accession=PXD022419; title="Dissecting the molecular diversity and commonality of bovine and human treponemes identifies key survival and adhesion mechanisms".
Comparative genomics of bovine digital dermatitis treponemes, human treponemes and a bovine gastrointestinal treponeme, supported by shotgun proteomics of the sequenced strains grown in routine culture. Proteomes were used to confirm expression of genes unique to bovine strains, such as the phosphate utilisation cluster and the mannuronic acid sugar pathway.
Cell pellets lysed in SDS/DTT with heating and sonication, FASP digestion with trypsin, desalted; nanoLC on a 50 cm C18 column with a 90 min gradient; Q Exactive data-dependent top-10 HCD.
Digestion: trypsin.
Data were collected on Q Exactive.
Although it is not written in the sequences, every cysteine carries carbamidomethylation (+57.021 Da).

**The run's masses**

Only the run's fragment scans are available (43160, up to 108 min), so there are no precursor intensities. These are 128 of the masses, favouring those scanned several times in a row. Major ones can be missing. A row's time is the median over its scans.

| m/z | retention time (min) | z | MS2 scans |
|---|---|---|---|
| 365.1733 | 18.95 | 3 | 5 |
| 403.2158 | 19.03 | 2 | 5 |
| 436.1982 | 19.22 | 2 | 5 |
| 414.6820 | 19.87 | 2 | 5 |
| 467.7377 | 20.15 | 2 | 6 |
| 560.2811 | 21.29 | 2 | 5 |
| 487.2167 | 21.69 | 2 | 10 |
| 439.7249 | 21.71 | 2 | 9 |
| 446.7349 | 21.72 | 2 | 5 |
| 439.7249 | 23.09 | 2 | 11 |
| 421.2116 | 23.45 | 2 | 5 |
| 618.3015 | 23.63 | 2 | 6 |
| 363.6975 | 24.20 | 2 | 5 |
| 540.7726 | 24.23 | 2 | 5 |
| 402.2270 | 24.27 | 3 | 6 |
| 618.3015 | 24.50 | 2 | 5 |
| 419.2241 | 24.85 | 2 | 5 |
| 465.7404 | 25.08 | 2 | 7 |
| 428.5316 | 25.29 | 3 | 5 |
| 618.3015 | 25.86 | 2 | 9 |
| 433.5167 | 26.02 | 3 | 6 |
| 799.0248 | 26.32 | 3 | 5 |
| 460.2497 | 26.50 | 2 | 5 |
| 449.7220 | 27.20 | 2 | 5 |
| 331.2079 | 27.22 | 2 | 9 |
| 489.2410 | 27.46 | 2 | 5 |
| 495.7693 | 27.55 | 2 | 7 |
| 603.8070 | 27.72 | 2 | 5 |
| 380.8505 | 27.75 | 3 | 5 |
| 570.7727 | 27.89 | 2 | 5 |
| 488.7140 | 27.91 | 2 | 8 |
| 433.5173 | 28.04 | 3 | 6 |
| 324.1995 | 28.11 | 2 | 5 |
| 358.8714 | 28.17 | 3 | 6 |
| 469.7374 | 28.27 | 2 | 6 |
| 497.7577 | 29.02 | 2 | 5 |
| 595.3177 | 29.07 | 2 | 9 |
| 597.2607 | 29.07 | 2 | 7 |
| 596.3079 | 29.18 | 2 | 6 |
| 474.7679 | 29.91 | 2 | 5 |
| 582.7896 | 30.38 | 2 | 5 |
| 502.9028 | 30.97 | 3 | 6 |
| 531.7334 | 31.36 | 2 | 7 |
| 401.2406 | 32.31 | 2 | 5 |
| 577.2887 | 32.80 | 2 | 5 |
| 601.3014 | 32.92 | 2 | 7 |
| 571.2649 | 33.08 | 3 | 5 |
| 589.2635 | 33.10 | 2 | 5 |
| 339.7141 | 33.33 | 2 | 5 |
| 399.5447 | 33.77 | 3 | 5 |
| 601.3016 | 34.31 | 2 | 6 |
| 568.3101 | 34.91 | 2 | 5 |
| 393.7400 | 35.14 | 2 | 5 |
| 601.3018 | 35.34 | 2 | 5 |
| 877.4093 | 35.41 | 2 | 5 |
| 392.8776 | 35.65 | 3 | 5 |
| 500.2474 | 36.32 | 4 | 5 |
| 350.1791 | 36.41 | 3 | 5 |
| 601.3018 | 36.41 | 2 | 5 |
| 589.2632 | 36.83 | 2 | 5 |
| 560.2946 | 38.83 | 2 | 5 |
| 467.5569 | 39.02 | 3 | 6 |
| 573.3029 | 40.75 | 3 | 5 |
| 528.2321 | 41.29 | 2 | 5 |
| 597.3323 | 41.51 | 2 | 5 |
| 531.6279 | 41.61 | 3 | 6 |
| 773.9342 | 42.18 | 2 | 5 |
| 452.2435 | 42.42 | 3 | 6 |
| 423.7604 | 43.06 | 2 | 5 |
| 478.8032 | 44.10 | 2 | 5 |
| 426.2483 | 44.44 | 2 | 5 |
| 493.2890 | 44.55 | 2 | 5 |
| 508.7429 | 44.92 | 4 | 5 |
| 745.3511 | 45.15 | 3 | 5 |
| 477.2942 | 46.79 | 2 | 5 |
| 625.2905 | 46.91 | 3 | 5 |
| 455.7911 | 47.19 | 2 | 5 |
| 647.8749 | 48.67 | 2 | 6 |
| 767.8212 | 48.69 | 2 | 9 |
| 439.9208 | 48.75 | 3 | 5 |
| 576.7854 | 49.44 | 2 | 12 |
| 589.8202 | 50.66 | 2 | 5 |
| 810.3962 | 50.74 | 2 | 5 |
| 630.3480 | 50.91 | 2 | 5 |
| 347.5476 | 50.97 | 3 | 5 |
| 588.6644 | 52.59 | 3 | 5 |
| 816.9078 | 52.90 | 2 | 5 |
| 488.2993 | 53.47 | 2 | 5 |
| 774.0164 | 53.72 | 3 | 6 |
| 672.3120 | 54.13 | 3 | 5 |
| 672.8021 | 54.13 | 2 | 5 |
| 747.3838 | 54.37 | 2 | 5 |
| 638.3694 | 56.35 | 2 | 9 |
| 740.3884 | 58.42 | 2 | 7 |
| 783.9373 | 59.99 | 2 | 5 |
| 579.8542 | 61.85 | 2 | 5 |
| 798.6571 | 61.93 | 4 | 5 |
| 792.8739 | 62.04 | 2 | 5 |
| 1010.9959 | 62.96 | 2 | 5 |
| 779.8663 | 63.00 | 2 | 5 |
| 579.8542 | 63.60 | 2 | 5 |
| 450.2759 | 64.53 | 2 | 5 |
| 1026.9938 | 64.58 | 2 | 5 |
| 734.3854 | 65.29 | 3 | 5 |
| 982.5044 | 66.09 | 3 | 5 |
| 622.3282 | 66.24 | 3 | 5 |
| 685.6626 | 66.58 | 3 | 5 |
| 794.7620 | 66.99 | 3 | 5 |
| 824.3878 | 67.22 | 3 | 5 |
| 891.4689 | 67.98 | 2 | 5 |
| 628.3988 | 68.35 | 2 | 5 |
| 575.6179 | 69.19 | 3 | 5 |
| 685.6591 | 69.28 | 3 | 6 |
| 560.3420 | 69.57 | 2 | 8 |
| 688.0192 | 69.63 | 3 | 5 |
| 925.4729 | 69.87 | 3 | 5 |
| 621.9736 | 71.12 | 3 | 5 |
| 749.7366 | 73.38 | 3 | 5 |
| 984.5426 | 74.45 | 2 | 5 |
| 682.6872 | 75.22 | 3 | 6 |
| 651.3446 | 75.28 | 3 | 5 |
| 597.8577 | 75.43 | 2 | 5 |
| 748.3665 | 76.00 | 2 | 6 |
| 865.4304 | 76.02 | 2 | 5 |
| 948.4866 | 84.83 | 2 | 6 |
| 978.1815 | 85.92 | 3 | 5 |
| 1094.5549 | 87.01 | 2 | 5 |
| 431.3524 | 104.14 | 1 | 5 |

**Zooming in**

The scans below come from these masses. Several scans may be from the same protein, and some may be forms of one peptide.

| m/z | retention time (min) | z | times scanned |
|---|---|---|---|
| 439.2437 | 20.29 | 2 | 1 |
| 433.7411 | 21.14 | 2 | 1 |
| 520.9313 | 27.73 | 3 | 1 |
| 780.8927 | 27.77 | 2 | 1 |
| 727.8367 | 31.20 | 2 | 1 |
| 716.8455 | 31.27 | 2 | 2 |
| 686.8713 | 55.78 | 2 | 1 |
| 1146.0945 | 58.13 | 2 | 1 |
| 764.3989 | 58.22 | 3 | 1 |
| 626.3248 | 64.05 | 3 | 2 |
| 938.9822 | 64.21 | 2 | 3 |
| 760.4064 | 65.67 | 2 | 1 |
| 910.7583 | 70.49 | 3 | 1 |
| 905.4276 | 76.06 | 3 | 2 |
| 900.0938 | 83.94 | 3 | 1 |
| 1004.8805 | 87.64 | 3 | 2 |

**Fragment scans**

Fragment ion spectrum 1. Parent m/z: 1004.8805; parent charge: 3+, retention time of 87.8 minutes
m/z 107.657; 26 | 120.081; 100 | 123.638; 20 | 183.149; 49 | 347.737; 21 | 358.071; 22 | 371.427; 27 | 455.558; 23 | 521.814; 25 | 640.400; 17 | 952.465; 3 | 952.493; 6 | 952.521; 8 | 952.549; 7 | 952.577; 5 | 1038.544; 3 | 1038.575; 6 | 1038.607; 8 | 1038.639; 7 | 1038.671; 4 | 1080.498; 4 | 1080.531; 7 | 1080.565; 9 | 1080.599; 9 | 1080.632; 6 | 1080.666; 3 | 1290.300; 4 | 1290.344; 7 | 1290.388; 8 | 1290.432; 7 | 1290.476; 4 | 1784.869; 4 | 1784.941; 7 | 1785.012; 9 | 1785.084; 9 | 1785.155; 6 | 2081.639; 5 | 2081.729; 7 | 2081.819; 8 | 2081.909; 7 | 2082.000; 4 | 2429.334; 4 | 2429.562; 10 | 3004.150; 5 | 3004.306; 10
Match: LSVNILDSELISPIFQYQSTVEYLIK
Probability correct: 60%
Source protein: Filament protein A (cfpA, S6A2D1, Treponema pedis), if the peptide is right
Fragment assignments: y8 = 952.549 | y9 +Q = 1080.599 | b6 = 640.400 | imm F = 120.081

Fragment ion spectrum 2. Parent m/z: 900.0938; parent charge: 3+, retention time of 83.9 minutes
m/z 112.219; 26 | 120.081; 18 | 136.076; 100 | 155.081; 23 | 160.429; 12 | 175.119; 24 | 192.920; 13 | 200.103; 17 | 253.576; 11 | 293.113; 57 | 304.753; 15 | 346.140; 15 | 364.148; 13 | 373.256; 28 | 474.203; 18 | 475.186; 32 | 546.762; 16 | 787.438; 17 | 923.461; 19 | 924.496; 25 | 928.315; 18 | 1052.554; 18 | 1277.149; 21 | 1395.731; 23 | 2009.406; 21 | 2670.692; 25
Match: QAYEVMMSSFETEIQHLWDVVR
Probability correct: 90%
Source protein: Filament protein A (cfpA, S6A2D1, Treponema pedis)
Fragment assignments: y1 +R = 175.119 | y3 +VV = 373.256 | y6 +LWD = 787.438 | y7 +H = 924.496 | y8 +Q = 1052.554 | y11 +TEI = 1395.731 | y15²⁺ = 923.461 | b2 +QA = 200.103 | b3-NH3 = 346.140 | b4-H2O = 474.203 | b4-NH3 = 475.186 | int YE = 293.113 | int AYE = 364.148 | imm F = 120.081 | imm Y = 136.076

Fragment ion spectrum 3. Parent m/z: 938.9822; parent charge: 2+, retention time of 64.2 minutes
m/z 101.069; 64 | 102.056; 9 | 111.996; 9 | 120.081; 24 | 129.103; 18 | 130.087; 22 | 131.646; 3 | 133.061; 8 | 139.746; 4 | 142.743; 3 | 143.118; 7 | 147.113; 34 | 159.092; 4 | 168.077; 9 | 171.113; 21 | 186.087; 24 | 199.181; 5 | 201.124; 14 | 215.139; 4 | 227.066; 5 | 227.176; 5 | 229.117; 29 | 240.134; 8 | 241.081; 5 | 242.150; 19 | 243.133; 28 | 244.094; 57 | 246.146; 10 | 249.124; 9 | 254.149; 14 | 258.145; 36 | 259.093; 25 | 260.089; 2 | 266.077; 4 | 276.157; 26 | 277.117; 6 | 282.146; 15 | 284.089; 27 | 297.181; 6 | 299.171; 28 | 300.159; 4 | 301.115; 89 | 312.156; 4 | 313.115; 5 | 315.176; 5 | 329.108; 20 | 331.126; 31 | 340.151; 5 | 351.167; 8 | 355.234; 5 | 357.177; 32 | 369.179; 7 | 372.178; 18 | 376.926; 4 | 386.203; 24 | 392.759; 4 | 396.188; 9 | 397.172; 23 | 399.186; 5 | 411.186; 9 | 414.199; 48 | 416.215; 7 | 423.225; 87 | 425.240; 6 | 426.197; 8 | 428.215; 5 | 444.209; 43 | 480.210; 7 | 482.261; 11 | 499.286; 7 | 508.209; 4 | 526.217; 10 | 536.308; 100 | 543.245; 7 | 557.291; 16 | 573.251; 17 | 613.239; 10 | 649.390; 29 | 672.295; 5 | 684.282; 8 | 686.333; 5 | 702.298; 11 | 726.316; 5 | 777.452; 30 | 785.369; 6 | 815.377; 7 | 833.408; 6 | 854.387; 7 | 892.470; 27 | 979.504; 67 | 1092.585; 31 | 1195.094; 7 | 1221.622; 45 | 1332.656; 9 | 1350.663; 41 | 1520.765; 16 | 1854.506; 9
Match: IDQGLEELSDGAIIFEK
Probability correct: 99%
Source protein: Filament protein A (cfpA, S6A2D1, Treponema pedis)
Fragment assignments: y1 +K = 147.113 | y2 +E = 276.157 | y3 +F = 423.225 | y4 +I = 536.308 | y5 +I = 649.390 | y7 +GA = 777.452 | y8 +D = 892.470 | y9 +S = 979.504 | y10 +L = 1092.585 | y11 +E = 1221.622 | y12 +E = 1350.663 | y14 +GL = 1520.765 | b2 +ID = 229.117 | b3 +Q = 357.177 | b4 +G = 414.199 | b7 +LEE = 785.369 | y1-H2O = 129.103 | y1-NH3 = 130.087 | y2-H2O = 258.145 | y12-H2O = 1332.656 | b3-NH3 = 340.151 | b4-H2O = 396.188 | b4-NH3 = 397.172 | a2 = 201.124 | a4 = 386.203 | int GL-CO = 143.118 | int GL = 171.113 | int QG = 186.087 | int II-CO = 199.181 | int LE-CO = 215.139 | int II = 227.176 | int EE-H2O = 241.081 | int GAI = 242.150 | int LE = 243.133 | int DQ = 244.094 | int FE-CO = 249.124 | int EE = 259.093 | int SDG = 260.089 | int FE = 277.117 | int QGL = 299.171 | int DQG = 301.115 | int SDGA = 331.126 | int GAII = 355.234 | int LEE = 372.178 | int QGLE = 428.215 | imm Q = 101.069 | imm E = 102.056 | imm F = 120.081

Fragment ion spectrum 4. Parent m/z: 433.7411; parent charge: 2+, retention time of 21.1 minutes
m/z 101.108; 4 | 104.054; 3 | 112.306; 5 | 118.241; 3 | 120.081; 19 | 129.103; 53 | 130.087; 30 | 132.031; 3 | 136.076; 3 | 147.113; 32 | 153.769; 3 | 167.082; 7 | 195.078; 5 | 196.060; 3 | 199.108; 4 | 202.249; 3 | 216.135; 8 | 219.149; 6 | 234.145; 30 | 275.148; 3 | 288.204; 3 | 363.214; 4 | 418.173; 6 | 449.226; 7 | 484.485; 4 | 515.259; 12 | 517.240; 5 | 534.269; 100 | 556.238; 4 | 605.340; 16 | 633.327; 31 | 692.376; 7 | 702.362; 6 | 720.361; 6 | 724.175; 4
Match: RYDVVSK
Probability correct: 80%
Source protein: Filament protein A (cfpA, S6A2D1, Treponema pedis), if the peptide is right
Fragment assignments: y1 +K = 147.113 | y2 +S = 234.145 | b4 = 534.269 | b5 +V = 633.327 | b6 +S = 720.361 | y1-H2O = 129.103 | y1-NH3 = 130.087 | y2-H2O = 216.135 | b3-NH3 = 418.173 | b4-NH3 = 517.240 | b6-H2O = 702.362 | a5 = 605.340 | a6 = 692.376 | imm K = 101.108 | imm Y = 136.076

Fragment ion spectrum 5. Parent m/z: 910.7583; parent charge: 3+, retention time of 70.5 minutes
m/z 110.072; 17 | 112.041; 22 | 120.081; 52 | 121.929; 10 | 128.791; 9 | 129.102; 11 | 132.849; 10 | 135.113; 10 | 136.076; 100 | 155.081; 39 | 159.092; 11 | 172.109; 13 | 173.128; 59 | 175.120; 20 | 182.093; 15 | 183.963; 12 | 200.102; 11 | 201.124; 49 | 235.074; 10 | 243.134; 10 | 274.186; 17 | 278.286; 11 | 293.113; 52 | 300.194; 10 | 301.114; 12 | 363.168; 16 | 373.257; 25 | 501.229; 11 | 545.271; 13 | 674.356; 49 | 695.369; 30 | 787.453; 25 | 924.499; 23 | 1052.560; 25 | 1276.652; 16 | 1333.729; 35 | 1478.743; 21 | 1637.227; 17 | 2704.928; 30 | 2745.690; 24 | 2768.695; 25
Compared with scan 2, this peptide measures about 31.99 Da heavier. Shared peaks include scan 2's b2, y1, y3, y6, y7 and y8.
Match: QAYEVM(+15.99)M(+15.99)SSFETEIQHLWDVVR
Probability correct: 90%
Source protein: Filament protein A (cfpA, S6A2D1, Treponema pedis)
Fragment assignments: y1 +R = 175.120 | y2 +V = 274.186 | y3 +V = 373.257 | y5 +WD = 674.356 | y6 +L = 787.453 | y7 +H = 924.499 | y8 +Q = 1052.560 | b2 +QA = 200.102 | b3 +Y = 363.168 | b2-H2O = 182.093 | a2 = 172.109 | int M(+15.99)S = 235.074 | int EI = 243.134 | int YE = 293.113 | imm H = 110.072 | imm F = 120.081 | imm Y = 136.076 | imm W = 159.092

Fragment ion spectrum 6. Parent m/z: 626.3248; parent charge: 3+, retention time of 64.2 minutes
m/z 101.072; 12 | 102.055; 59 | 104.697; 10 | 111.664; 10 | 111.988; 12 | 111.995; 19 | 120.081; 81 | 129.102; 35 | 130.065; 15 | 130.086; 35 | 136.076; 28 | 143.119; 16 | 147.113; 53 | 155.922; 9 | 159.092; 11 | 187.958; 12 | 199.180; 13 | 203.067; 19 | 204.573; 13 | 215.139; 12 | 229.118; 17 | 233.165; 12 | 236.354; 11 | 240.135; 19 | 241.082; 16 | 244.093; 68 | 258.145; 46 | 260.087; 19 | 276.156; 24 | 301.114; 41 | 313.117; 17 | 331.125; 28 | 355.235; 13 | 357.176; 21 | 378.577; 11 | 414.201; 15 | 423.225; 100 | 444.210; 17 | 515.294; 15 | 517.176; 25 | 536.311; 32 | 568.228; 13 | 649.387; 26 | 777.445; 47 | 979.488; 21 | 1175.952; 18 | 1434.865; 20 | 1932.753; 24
Same neutral mass as scan 3, at another charge and at about the same time. The peaks in common include that scan's b3, b4, y1, y2, y3, y4, y5 and y7.
Match: IDQGLEELSDGAIIFEK
Probability correct: 99%
Source protein: Filament protein A (cfpA, S6A2D1, Treponema pedis)
Fragment assignments: y1 +K = 147.113 | y2 +E = 276.156 | y3 +F = 423.225 | y4 +I = 536.311 | y5 +I = 649.387 | y7 +GA = 777.445 | b2 +ID = 229.118 | b3 +Q = 357.176 | b4 +G = 414.201 | y1-H2O = 129.102 | y1-NH3 = 130.086 | y2-H2O = 258.145 | int SD = 203.067 | int DQ = 244.093 | int SDG = 260.087 | int DQG = 301.114 | int SDGA = 331.125 | int GAII = 355.235 | imm Q = 101.072 | imm E = 102.055 | imm F = 120.081

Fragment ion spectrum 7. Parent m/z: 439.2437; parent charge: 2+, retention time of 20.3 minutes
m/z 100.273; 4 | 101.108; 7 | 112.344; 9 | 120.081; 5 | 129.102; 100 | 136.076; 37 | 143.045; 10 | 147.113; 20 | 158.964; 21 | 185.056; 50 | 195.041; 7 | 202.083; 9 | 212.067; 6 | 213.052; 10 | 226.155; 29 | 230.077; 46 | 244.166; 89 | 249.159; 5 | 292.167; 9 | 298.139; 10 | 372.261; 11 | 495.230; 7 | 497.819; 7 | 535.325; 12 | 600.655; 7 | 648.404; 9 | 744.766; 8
Match: DNLYKPK
Probability correct: 99%
Source protein: Filament protein A (cfpA, S6A2D1, Treponema pedis)
Fragment assignments: y1 +K = 147.113 | y2 +P = 244.166 | y3 +K = 372.261 | y4 +Y = 535.325 | y5 +L = 648.404 | b2 +DN = 230.077 | y1-H2O = 129.102 | y2-H2O = 226.155 | b2-H2O = 212.067 | b2-NH3 = 213.052 | a2 = 202.083 | int YK = 292.167 | imm K = 101.108 | imm Y = 136.076

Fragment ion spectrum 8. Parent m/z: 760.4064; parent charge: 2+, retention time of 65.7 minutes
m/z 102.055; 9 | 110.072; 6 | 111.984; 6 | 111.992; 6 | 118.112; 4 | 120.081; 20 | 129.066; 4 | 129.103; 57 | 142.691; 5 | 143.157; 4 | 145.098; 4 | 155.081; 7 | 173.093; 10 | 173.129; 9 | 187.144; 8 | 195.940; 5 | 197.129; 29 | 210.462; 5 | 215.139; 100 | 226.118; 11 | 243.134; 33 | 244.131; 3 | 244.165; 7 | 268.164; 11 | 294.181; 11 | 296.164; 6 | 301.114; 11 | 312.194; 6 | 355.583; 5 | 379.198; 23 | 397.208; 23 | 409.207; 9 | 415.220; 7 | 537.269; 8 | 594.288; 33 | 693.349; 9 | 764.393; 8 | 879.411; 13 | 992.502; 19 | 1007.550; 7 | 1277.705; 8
Match: EIATLLDAVGGADKF
Probability correct: 99%
Source protein: Filament protein A (cfpA, S6A2D1, Treponema pedis)
Fragment assignments: y2 +KF = 294.181 | y3 +D = 409.207 | y5 +GA = 537.269 | y6 +G = 594.288 | y7 +V = 693.349 | y8 +A = 764.393 | y9 +D = 879.411 | y10 +L = 992.502 | b2 +EI = 243.134 | b4 +AT = 415.220 | b4-H2O = 397.208 | a1 = 102.055 | a2 = 215.139 | int GA = 129.066 | int AT-CO = 145.098 | int AT-H2O = 155.081 | int AT = 173.093 | int DK = 244.131 | int GGAD = 301.114 | imm F = 120.081

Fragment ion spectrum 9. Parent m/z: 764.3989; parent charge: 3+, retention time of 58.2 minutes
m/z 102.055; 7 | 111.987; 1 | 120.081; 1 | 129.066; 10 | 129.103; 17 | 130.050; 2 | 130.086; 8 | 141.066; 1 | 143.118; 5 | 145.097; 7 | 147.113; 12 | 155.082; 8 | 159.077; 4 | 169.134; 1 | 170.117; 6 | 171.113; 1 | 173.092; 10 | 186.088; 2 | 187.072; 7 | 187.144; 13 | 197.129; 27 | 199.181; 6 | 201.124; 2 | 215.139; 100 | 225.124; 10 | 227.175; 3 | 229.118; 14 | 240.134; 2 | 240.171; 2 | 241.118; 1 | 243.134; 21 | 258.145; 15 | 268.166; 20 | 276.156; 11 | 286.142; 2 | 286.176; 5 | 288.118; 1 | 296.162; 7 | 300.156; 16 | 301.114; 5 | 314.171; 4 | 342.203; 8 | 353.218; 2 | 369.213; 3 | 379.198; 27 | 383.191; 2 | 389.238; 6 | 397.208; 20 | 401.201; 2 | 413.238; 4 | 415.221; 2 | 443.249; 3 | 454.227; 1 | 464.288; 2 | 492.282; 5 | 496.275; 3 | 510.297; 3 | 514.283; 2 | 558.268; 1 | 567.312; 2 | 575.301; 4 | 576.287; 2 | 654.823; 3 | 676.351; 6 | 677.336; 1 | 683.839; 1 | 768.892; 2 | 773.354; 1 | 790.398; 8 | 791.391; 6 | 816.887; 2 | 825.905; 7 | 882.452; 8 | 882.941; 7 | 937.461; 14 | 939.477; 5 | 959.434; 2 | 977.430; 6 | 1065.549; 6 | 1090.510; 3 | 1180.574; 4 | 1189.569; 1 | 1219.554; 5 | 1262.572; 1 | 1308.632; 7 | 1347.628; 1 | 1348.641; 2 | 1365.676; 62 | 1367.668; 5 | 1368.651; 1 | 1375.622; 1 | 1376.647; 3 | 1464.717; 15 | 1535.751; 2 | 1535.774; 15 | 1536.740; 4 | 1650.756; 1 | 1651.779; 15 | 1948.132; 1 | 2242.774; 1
Against scan 8, this peptide measures about 771.38 Da heavier. The peaks in common include that scan's b2 and b4. Moved by the same mass: scan 8's y2 to 1065.549 (y9 here), y3 to 1180.574 (y10 here), y5 to 1308.632 (y12 here), y6 to 1365.676 (y13 here), y7 to 1464.717 (y14 here).
Match: EIATLLDAVGGADKFNTGEIEK
Probability correct: 99%
Source protein: Filament protein A (cfpA, S6A2D1, Treponema pedis)
Fragment assignments: y1 +K = 147.113 | y2 +E = 276.156 | y3 +I = 389.238 | y5 +GE = 575.301 | y6 +T = 676.351 | y7 +N = 790.398 | y8 +F = 937.461 | y9 +K = 1065.549 | y10 +D = 1180.574 | y12 +GA = 1308.632 | y12²⁺ = 654.823 | y13 +G = 1365.676 | y14 +V = 1464.717 | y15 +A = 1535.774 | y16²⁺ +D = 825.905 | y17²⁺ +L = 882.452 | b2 +EI = 243.134 | b3 +A = 314.171 | b4 +T = 415.221 | y1-H2O = 129.103 | y1-NH3 = 130.086 | y2-H2O = 258.145 | y5-NH3 = 558.268 | y7-NH3 = 773.354 | y13-H2O = 1347.628 | y13-NH3 = 1348.641 | y16-H2O²⁺ = 816.887 | b2-H2O = 225.124 | b3-H2O = 296.162 | b4-H2O = 397.208 | b5-H2O = 510.297 | a1 = 102.055 | a2 = 215.139 | a3 = 286.176 | int GA = 129.066 | int TG-H2O = 141.066 | int AV-CO = 143.118 | int AT-CO = 145.097 | int AT-H2O = 155.082 | int TG = 159.077 | int AV = 171.113 | int AT = 173.092 | int GGA = 186.088 | int DA = 187.072 | int LL-CO = 199.181 | int LD-CO = 201.124 | int LL = 227.175 | int LD = 229.118 | int DAV = 286.142 | int TGE = 288.118 | int LDA = 300.156 | int GGAD = 301.114 | int LLD = 342.203 | int TGEI = 401.201 | int LLDA = 413.238 | int TLLD = 443.249 | imm F = 120.081

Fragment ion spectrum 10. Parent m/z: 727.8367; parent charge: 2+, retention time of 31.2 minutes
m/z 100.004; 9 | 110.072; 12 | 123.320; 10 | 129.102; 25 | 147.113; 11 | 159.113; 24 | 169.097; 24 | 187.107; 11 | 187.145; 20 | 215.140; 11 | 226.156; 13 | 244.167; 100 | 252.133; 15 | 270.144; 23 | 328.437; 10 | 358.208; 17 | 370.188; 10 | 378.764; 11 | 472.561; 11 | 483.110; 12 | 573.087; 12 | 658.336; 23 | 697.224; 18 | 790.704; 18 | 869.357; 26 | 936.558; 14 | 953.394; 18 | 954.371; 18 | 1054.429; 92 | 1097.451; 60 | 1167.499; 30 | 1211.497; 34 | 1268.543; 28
Match: VSTITDDDIDNPK + a sodium ion in place of a proton (+21.982 Da) (site open)
Probability correct: 90%
Source protein: Filament protein A (cfpA, S6A2D1, Treponema pedis)
Fragment assignments: y1 +K = 147.113 | y2 +P = 244.167 | y3 +N = 358.208 | y8 = 953.394 | y9 +T = 1054.429 | y10 +I = 1167.499 | y11 +T = 1268.543 | b2 +VS = 187.107 | b8 = 869.357 | b10 +ID = 1097.451 | b11 +N = 1211.497 | y1-H2O = 129.102 | y2-H2O = 226.156 | b2-H2O = 169.097 | b3-H2O = 270.144 | a2 = 159.113 | int TI-CO = 187.145 | int TI = 215.140

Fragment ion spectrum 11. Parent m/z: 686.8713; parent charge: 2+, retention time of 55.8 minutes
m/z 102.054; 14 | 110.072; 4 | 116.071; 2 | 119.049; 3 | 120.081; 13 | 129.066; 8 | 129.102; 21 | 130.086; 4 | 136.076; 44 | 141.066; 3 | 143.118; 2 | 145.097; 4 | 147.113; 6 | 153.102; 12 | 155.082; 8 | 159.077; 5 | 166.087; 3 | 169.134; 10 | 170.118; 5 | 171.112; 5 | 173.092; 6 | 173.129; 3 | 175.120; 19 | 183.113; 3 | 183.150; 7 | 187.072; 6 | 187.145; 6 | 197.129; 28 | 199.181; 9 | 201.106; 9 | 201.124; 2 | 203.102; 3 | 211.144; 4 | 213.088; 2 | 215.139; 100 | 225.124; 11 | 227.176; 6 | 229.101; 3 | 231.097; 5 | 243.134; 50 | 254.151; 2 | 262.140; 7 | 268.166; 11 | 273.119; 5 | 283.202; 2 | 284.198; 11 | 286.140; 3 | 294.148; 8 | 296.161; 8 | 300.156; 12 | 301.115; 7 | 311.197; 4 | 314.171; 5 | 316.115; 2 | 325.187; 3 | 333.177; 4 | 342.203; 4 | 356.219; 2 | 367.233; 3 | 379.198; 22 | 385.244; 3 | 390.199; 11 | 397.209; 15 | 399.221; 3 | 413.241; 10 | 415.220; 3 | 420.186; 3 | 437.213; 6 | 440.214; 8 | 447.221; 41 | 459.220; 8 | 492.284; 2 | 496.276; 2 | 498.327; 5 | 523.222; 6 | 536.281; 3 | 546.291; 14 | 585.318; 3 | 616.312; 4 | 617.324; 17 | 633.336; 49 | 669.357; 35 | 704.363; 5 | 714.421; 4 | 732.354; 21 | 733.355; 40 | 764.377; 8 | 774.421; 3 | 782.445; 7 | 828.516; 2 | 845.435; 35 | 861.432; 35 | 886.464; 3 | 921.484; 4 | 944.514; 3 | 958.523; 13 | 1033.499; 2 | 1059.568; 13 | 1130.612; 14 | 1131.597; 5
Compared with scan 8, this peptide measures about 147.07 Da lighter. Recurring here: scan 8's b2 and b4. Shifted by that mass: that scan's y2 to 147.113 (y1 here), y3 to 262.140 (y2 here), y5 to 390.199 (y4 here), y6 to 447.221 (y5 here), y7 to 546.291 (y6 here).
Match: EIATLLDAVGGADK
Probability correct: 99%
Source protein: Filament protein A (cfpA, S6A2D1, Treponema pedis)
Fragment assignments: y1 +K = 147.113 | y2 +D = 262.140 | y3 +A = 333.177 | y4 +G = 390.199 | y5 +G = 447.221 | y6 +V = 546.291 | y7 +A = 617.324 | y8 +D = 732.354 | y9 +L = 845.435 | y10 +L = 958.523 | y11 +T = 1059.568 | y12 +A = 1130.612 | b2 +EI = 243.134 | b3 +A = 314.171 | b4 +T = 415.220 | y1-H2O = 129.102 | y1-NH3 = 130.086 | b2-H2O = 225.124 | b3-H2O = 296.161 | b4-H2O = 397.209 | a1 = 102.054 | a2 = 215.139 | int DAV = 286.140 | int LDA = 300.156 | int GGAD = 301.115 | int LLD = 342.203 | int LDAV = 399.221 | int LLDA = 413.241
Further peaks fit a co-eluting peptide: IKGEEFVTEYPMPVFDR [z=3] - y1 = 175.120 | y3 = 437.213 | y4 = 536.281 | y5 = 633.336 | b6 = 704.363 | y6 = 764.377 | y7 = 861.432

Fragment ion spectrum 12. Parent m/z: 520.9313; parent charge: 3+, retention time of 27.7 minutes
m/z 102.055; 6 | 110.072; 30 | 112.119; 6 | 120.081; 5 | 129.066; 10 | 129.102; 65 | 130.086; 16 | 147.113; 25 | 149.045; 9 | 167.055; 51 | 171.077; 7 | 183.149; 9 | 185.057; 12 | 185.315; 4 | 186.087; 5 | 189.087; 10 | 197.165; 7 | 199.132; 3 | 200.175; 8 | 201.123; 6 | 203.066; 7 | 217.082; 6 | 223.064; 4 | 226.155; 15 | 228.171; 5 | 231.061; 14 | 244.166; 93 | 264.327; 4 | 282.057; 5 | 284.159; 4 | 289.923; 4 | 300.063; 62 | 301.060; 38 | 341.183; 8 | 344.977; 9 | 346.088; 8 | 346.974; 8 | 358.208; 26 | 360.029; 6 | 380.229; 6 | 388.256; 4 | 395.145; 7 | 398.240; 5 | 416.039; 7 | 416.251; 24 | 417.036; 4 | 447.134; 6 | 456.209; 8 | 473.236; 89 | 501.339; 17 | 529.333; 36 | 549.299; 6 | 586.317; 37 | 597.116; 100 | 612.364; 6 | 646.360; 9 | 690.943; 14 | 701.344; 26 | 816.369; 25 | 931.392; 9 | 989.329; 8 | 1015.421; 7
Against scan 10, the neutral mass is about 106.11 Da heavier. Shared peaks include that scan's y1, y2 and y3.
Match: KVSTITDDDIDNPK
Probability correct: 99%
Source protein: Filament protein A (cfpA, S6A2D1, Treponema pedis)
Fragment assignments: y1 +K = 147.113 | y2 +P = 244.166 | y3 +N = 358.208 | y4 +D = 473.236 | y5 +I = 586.317 | y6 +D = 701.344 | y7 +D = 816.369 | y8 +D = 931.392 | b2 +KV = 228.171 | b4 +ST = 416.251 | b5 +I = 529.333 | y1-H2O = 129.102 | y1-NH3 = 130.086 | y2-H2O = 226.155 | y3-NH3 = 341.183 | y4-NH3 = 456.209 | y9-NH3 = 1015.421 | b4-H2O = 398.240 | b6-H2O = 612.364 | a2 = 200.175 | a4 = 388.256 | a5 = 501.339 | int ST-H2O = 171.077 | int ST = 189.087 | int DD-CO = 203.066 | int TD = 217.082 | int DD = 231.061 | int DDD = 346.088 | int TDDD = 447.134

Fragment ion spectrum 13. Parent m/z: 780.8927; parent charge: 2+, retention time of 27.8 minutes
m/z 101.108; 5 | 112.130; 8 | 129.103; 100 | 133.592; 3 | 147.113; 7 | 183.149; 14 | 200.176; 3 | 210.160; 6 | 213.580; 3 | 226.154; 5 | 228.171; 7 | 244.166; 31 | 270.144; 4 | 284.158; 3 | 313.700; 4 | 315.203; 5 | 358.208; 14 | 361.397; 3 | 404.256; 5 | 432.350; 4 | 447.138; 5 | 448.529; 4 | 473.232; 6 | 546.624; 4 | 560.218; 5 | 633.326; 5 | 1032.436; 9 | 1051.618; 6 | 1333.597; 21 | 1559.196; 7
The same neutral mass as scan 12, in a different charge state and at about the same time. The peaks in common include that scan's b2, y1, y2, y3 and y4.
Match: KVSTITDDDIDNPK
Probability correct: 99%
Source protein: Filament protein A (cfpA, S6A2D1, Treponema pedis)
Fragment assignments: y1 +K = 147.113 | y2 +P = 244.166 | y3 +N = 358.208 | y4 +D = 473.232 | y9 = 1032.436 | y12 +STI = 1333.597 | b2 +KV = 228.171 | b3 +S = 315.203 | y1-H2O = 129.103 | y2-H2O = 226.154 | b2-H2O = 210.160 | a1 = 101.108 | a2 = 200.176 | int TDDD = 447.138

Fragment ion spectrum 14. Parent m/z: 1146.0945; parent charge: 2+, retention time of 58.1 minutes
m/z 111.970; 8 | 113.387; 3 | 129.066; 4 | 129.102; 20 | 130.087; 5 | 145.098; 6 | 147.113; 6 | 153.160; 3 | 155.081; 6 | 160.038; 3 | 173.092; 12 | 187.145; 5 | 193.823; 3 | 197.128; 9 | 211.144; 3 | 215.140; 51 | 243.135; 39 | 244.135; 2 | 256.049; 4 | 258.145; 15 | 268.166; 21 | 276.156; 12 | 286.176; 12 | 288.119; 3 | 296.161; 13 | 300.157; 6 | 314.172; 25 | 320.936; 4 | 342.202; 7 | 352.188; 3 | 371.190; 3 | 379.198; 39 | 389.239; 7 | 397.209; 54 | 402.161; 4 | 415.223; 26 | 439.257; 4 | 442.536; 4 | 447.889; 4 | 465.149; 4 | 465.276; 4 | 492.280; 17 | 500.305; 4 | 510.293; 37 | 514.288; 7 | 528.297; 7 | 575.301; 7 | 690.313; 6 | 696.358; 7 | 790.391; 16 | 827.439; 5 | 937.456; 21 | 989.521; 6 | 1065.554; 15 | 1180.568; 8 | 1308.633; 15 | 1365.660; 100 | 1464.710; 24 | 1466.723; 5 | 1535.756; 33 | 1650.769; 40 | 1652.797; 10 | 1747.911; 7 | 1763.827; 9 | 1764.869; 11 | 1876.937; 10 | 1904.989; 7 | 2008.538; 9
The same neutral mass as scan 9, at another charge and at about the same time. Recurring here: scan 9's y7, y8, y9, y10, y12, y13, y14 and y15.
Match: EIATLLDAVGGADKFNTGEIEK
Probability correct: 99%
Source protein: Filament protein A (cfpA, S6A2D1, Treponema pedis)
Fragment assignments: y1 +K = 147.113 | y2 +E = 276.156 | y3 +I = 389.239 | y5 +GE = 575.301 | y7 +NT = 790.391 | y8 +F = 937.456 | y9 +K = 1065.554 | y10 +D = 1180.568 | y12 +GA = 1308.633 | y13 +G = 1365.660 | y14 +V = 1464.710 | y15 +A = 1535.756 | y16 +D = 1650.769 | y18 +LL = 1876.937 | y19²⁺ +T = 989.521 | b2 +EI = 243.135 | b3 +A = 314.172 | b4 +T = 415.223 | b5 +L = 528.297 | b8 +LDA = 827.439 | y1-H2O = 129.102 | y1-NH3 = 130.087 | y2-H2O = 258.145 | b3-H2O = 296.161 | b4-H2O = 397.209 | b5-H2O = 510.293 | a2 = 215.140 | a3 = 286.176 | a5 = 500.305 | int GA = 129.066 | int AT-CO = 145.098 | int AT-H2O = 155.081 | int AT = 173.092 | int TGE = 288.119 | int LDA = 300.157 | int LLD = 342.202 | int NTGE = 402.161

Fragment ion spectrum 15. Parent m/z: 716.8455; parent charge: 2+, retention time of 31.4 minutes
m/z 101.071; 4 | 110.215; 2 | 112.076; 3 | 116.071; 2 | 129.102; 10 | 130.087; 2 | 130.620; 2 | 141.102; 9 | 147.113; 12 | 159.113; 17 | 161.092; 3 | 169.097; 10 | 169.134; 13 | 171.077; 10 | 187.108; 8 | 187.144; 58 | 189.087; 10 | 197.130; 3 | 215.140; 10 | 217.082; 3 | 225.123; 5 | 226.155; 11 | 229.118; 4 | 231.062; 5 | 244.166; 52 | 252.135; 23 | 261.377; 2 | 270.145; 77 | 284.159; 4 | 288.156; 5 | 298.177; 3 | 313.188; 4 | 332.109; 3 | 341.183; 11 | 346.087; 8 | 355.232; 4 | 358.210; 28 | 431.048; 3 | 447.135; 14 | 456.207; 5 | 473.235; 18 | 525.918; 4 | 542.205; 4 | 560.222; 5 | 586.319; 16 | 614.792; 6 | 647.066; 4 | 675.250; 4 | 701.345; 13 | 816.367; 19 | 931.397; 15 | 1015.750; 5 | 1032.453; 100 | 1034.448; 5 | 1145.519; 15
Relative to scan 10, the neutral mass is about 21.98 Da lighter. Shared peaks include scan 10's b2, y1, y2 and y3. Moved by the same mass: that scan's y8 to 931.397, y9 to 1032.453, y10 to 1145.519.
Match: VSTITDDDIDNPK
Probability correct: 99%
Source protein: Filament protein A (cfpA, S6A2D1, Treponema pedis)
Fragment assignments: y1 +K = 147.113 | y2 +P = 244.166 | y3 +N = 358.210 | y4 +D = 473.235 | y5 +I = 586.319 | y6 +D = 701.345 | y7 +D = 816.367 | y8 +D = 931.397 | y9 +T = 1032.453 | y10 +I = 1145.519 | b2 +VS = 187.108 | b3 +T = 288.156 | y1-H2O = 129.102 | y1-NH3 = 130.087 | y2-H2O = 226.155 | y3-NH3 = 341.183 | y4-NH3 = 456.207 | y11-H2O²⁺ = 614.792 | b2-H2O = 169.097 | b3-H2O = 270.145 | a2 = 159.113 | int ST-CO = 161.092 | int ST-H2O = 171.077 | int TI-CO = 187.144 | int ST = 189.087 | int TI-H2O = 197.130 | int TI = 215.140 | int TD = 217.082 | int DI = 229.118 | int DD = 231.062 | int TDD = 332.109 | int DDD = 346.087 | int TDDD = 447.135

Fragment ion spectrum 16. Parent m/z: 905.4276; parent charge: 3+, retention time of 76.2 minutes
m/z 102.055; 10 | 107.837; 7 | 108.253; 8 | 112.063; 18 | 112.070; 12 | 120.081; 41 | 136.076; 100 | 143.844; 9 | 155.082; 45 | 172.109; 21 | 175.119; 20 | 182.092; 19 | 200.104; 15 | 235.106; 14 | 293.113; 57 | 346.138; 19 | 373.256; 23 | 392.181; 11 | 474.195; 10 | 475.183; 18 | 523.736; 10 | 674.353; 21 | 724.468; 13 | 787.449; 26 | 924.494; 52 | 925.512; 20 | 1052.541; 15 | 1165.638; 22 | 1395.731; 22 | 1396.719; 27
Match: QAYEVM(+15.99)MSSFETEIQHLWDVVR
Probability correct: 50%
Runners-up: QAYEVMM(+15.99)SSFETEIQHLWDVVR (confidence 40%)
Source protein: Filament protein A (cfpA, S6A2D1, Treponema pedis)
Fragment assignments, taking the likeliest candidate: y1 +R = 175.119 | y3 +VV = 373.256 | y5 +WD = 674.353 | y6 +L = 787.449 | y7 +H = 924.494 | y9 +IQ = 1165.638 | y11 +TE = 1395.731 | b2 +QA = 200.104 | b2-H2O = 182.092 | b3-NH3 = 346.138 | b4-H2O = 474.195 | b4-NH3 = 475.183 | a2 = 172.109 | int AY = 235.106 | int YE = 293.113 | int YEV = 392.181 | imm E = 102.055 | imm F = 120.081 | imm Y = 136.076

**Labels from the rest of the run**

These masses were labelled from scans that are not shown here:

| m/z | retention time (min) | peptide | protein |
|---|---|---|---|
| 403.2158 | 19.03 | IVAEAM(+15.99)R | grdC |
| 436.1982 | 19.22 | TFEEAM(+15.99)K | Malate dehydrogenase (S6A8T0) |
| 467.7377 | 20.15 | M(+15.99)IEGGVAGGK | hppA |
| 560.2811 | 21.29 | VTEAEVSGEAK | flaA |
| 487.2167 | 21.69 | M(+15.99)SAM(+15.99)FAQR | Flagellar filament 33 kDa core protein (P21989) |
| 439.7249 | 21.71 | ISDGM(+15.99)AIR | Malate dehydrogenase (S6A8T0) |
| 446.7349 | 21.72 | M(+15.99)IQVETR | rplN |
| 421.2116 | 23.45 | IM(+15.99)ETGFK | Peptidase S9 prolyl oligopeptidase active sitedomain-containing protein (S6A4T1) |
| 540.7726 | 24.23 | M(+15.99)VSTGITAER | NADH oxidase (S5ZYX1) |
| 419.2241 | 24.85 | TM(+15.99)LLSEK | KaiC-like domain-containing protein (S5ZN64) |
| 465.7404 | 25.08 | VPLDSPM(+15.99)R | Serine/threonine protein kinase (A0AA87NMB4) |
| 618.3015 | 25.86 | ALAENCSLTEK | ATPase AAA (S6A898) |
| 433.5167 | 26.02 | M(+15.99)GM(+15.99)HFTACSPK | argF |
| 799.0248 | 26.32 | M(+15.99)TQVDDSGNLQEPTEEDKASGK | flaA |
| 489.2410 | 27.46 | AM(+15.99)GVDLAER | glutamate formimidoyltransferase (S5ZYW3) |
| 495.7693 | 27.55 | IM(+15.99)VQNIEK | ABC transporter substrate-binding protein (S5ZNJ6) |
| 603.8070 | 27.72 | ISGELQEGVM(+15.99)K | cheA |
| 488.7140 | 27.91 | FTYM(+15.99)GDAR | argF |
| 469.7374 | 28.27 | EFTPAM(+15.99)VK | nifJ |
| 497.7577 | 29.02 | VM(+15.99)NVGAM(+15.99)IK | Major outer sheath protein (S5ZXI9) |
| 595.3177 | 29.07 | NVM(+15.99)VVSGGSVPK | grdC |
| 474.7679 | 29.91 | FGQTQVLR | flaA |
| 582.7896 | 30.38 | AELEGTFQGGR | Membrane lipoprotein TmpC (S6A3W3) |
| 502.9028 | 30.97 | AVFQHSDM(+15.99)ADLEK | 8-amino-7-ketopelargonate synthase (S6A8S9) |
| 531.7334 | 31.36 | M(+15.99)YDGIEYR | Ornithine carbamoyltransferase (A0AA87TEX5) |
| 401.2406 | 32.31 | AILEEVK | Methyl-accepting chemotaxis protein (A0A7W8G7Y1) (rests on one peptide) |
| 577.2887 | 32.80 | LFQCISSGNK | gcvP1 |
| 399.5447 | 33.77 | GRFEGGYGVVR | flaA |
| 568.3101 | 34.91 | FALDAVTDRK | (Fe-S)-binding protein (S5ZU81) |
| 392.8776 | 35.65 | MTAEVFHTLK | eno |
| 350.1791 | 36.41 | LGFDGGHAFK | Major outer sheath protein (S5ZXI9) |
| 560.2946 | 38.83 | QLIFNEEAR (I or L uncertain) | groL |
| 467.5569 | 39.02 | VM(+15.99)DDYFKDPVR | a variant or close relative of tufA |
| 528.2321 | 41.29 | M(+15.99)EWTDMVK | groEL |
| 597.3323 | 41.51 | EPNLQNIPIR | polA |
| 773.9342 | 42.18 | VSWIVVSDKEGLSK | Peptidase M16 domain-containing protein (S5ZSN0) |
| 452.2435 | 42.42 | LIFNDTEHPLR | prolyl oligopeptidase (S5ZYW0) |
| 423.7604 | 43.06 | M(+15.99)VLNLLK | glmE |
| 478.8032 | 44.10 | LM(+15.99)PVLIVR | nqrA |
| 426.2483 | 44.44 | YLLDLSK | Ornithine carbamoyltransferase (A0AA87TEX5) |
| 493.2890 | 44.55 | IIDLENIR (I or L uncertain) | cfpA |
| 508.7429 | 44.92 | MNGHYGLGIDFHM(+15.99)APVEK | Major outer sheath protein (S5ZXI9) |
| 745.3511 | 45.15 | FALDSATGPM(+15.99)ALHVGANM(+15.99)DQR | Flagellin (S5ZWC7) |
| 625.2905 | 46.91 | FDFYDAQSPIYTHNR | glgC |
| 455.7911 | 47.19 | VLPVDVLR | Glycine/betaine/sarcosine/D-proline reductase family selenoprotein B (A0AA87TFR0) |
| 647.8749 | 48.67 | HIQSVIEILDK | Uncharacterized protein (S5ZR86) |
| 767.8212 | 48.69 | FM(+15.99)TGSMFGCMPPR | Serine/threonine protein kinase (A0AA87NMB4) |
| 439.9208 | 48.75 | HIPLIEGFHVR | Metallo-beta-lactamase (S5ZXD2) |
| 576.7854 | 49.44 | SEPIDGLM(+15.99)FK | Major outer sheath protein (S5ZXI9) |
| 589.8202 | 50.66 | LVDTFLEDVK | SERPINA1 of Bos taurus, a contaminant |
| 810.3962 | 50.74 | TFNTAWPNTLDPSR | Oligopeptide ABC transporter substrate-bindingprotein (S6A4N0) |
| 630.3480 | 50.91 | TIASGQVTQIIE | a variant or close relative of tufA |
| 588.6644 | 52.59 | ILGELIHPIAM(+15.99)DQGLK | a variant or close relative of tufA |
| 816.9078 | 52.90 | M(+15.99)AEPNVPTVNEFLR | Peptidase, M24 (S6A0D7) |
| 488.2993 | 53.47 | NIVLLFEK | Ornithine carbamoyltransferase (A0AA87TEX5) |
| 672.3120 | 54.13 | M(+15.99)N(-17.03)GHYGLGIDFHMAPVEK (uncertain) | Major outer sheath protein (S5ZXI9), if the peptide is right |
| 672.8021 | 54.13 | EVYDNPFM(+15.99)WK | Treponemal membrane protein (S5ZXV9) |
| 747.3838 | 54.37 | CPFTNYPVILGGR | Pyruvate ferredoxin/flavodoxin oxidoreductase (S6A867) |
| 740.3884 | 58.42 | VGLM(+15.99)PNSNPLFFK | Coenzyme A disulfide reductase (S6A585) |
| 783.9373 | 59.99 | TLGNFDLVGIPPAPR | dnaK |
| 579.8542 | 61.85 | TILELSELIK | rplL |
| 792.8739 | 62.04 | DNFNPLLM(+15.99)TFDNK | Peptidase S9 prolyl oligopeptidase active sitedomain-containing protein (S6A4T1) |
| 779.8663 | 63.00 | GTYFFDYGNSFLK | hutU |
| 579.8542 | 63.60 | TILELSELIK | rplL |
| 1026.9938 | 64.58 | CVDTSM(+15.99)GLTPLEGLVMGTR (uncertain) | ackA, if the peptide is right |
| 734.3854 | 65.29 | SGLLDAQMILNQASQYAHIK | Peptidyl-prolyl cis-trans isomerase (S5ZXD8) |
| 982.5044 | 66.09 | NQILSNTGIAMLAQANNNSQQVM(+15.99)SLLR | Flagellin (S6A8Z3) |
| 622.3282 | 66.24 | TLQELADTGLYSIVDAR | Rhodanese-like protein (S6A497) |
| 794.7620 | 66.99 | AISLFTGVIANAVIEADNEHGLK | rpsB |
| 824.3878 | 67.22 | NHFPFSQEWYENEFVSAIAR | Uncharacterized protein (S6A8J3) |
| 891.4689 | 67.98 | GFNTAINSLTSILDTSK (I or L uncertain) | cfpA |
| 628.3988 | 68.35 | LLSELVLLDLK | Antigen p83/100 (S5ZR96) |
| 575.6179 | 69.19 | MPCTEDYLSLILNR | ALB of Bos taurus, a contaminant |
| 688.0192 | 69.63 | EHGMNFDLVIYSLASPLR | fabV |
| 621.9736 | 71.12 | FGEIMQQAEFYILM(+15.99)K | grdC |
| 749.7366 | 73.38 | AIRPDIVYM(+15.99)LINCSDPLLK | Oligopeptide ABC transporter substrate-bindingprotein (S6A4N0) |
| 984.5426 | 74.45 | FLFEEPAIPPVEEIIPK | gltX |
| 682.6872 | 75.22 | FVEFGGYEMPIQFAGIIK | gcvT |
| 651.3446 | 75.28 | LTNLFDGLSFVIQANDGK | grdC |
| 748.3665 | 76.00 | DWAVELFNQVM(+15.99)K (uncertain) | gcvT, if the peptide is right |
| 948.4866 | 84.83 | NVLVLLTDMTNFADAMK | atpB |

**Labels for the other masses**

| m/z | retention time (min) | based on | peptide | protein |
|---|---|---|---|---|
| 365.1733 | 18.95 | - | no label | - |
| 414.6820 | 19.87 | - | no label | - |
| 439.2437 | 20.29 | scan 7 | DNLYKPK | cfpA |
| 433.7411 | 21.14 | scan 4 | RYDVVSK (uncertain) | cfpA, if the peptide is right |
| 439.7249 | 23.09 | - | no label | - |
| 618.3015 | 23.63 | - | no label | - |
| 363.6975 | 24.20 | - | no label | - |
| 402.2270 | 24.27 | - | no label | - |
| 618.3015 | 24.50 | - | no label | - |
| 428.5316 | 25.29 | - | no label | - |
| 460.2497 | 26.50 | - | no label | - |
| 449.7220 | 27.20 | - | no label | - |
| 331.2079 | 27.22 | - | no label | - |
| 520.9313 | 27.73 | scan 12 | KVSTITDDDIDNPK | cfpA |
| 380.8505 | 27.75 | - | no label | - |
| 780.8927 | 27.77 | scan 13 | KVSTITDDDIDNPK | cfpA |
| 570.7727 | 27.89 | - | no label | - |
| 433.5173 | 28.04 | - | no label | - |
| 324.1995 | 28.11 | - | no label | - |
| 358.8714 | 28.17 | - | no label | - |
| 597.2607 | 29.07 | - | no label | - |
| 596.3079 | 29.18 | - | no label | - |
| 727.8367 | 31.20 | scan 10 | VSTITDDDIDNPK and a sodium ion in place of a proton (+21.982 Da), position not fixed by the fragments | cfpA |
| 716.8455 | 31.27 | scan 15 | VSTITDDDIDNPK | cfpA |
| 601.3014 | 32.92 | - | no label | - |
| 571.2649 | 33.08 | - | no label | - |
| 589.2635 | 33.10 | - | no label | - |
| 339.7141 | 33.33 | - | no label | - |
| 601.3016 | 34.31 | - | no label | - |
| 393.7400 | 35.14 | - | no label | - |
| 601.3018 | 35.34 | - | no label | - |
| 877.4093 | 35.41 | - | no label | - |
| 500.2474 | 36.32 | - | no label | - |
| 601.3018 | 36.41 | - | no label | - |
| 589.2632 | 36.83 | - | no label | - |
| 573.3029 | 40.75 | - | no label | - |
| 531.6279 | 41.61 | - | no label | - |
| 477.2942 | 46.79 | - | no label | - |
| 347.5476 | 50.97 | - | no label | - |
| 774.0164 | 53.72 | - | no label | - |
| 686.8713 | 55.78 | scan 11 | EIATLLDAVGGADK | cfpA |
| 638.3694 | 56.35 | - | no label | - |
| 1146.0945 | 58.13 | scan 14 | EIATLLDAVGGADKFNTGEIEK | cfpA |
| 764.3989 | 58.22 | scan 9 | EIATLLDAVGGADKFNTGEIEK | cfpA |
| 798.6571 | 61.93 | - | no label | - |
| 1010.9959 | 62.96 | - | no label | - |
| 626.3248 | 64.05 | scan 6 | IDQGLEELSDGAIIFEK | cfpA |
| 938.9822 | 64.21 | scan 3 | IDQGLEELSDGAIIFEK | cfpA |
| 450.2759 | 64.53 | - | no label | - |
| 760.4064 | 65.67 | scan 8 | EIATLLDAVGGADKF | cfpA |
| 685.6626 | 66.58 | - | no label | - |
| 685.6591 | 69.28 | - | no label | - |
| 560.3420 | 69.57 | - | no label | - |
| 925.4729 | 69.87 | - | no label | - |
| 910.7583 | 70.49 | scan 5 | QAYEVM(+15.99)M(+15.99)SSFETEIQHLWDVVR | cfpA |
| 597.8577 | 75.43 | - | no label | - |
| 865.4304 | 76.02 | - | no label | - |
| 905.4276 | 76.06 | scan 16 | QAYEVM(+15.99)MSSFETEIQHLWDVVR (site uncertain) | cfpA |
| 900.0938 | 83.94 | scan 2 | QAYEVMMSSFETEIQHLWDVVR | cfpA |
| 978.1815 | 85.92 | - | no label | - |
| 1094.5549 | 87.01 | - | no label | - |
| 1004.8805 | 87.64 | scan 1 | LSVNILDSELISPIFQYQSTVEYLIK (uncertain) | cfpA, if the peptide is right |
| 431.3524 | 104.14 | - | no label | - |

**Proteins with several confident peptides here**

- Scans 2, 3, 5, 6, 7, 8, 9, 10, 11, 12, 13, 14, 15 and 16: 8 peptides of Filament protein A (cfpA, S6A2D1, Treponema pedis). These scans cover residues 31-52, 105-111, 166-182, 185-198 and 313-334 of its 593 residues. Scans 1 and 4 may belong here too.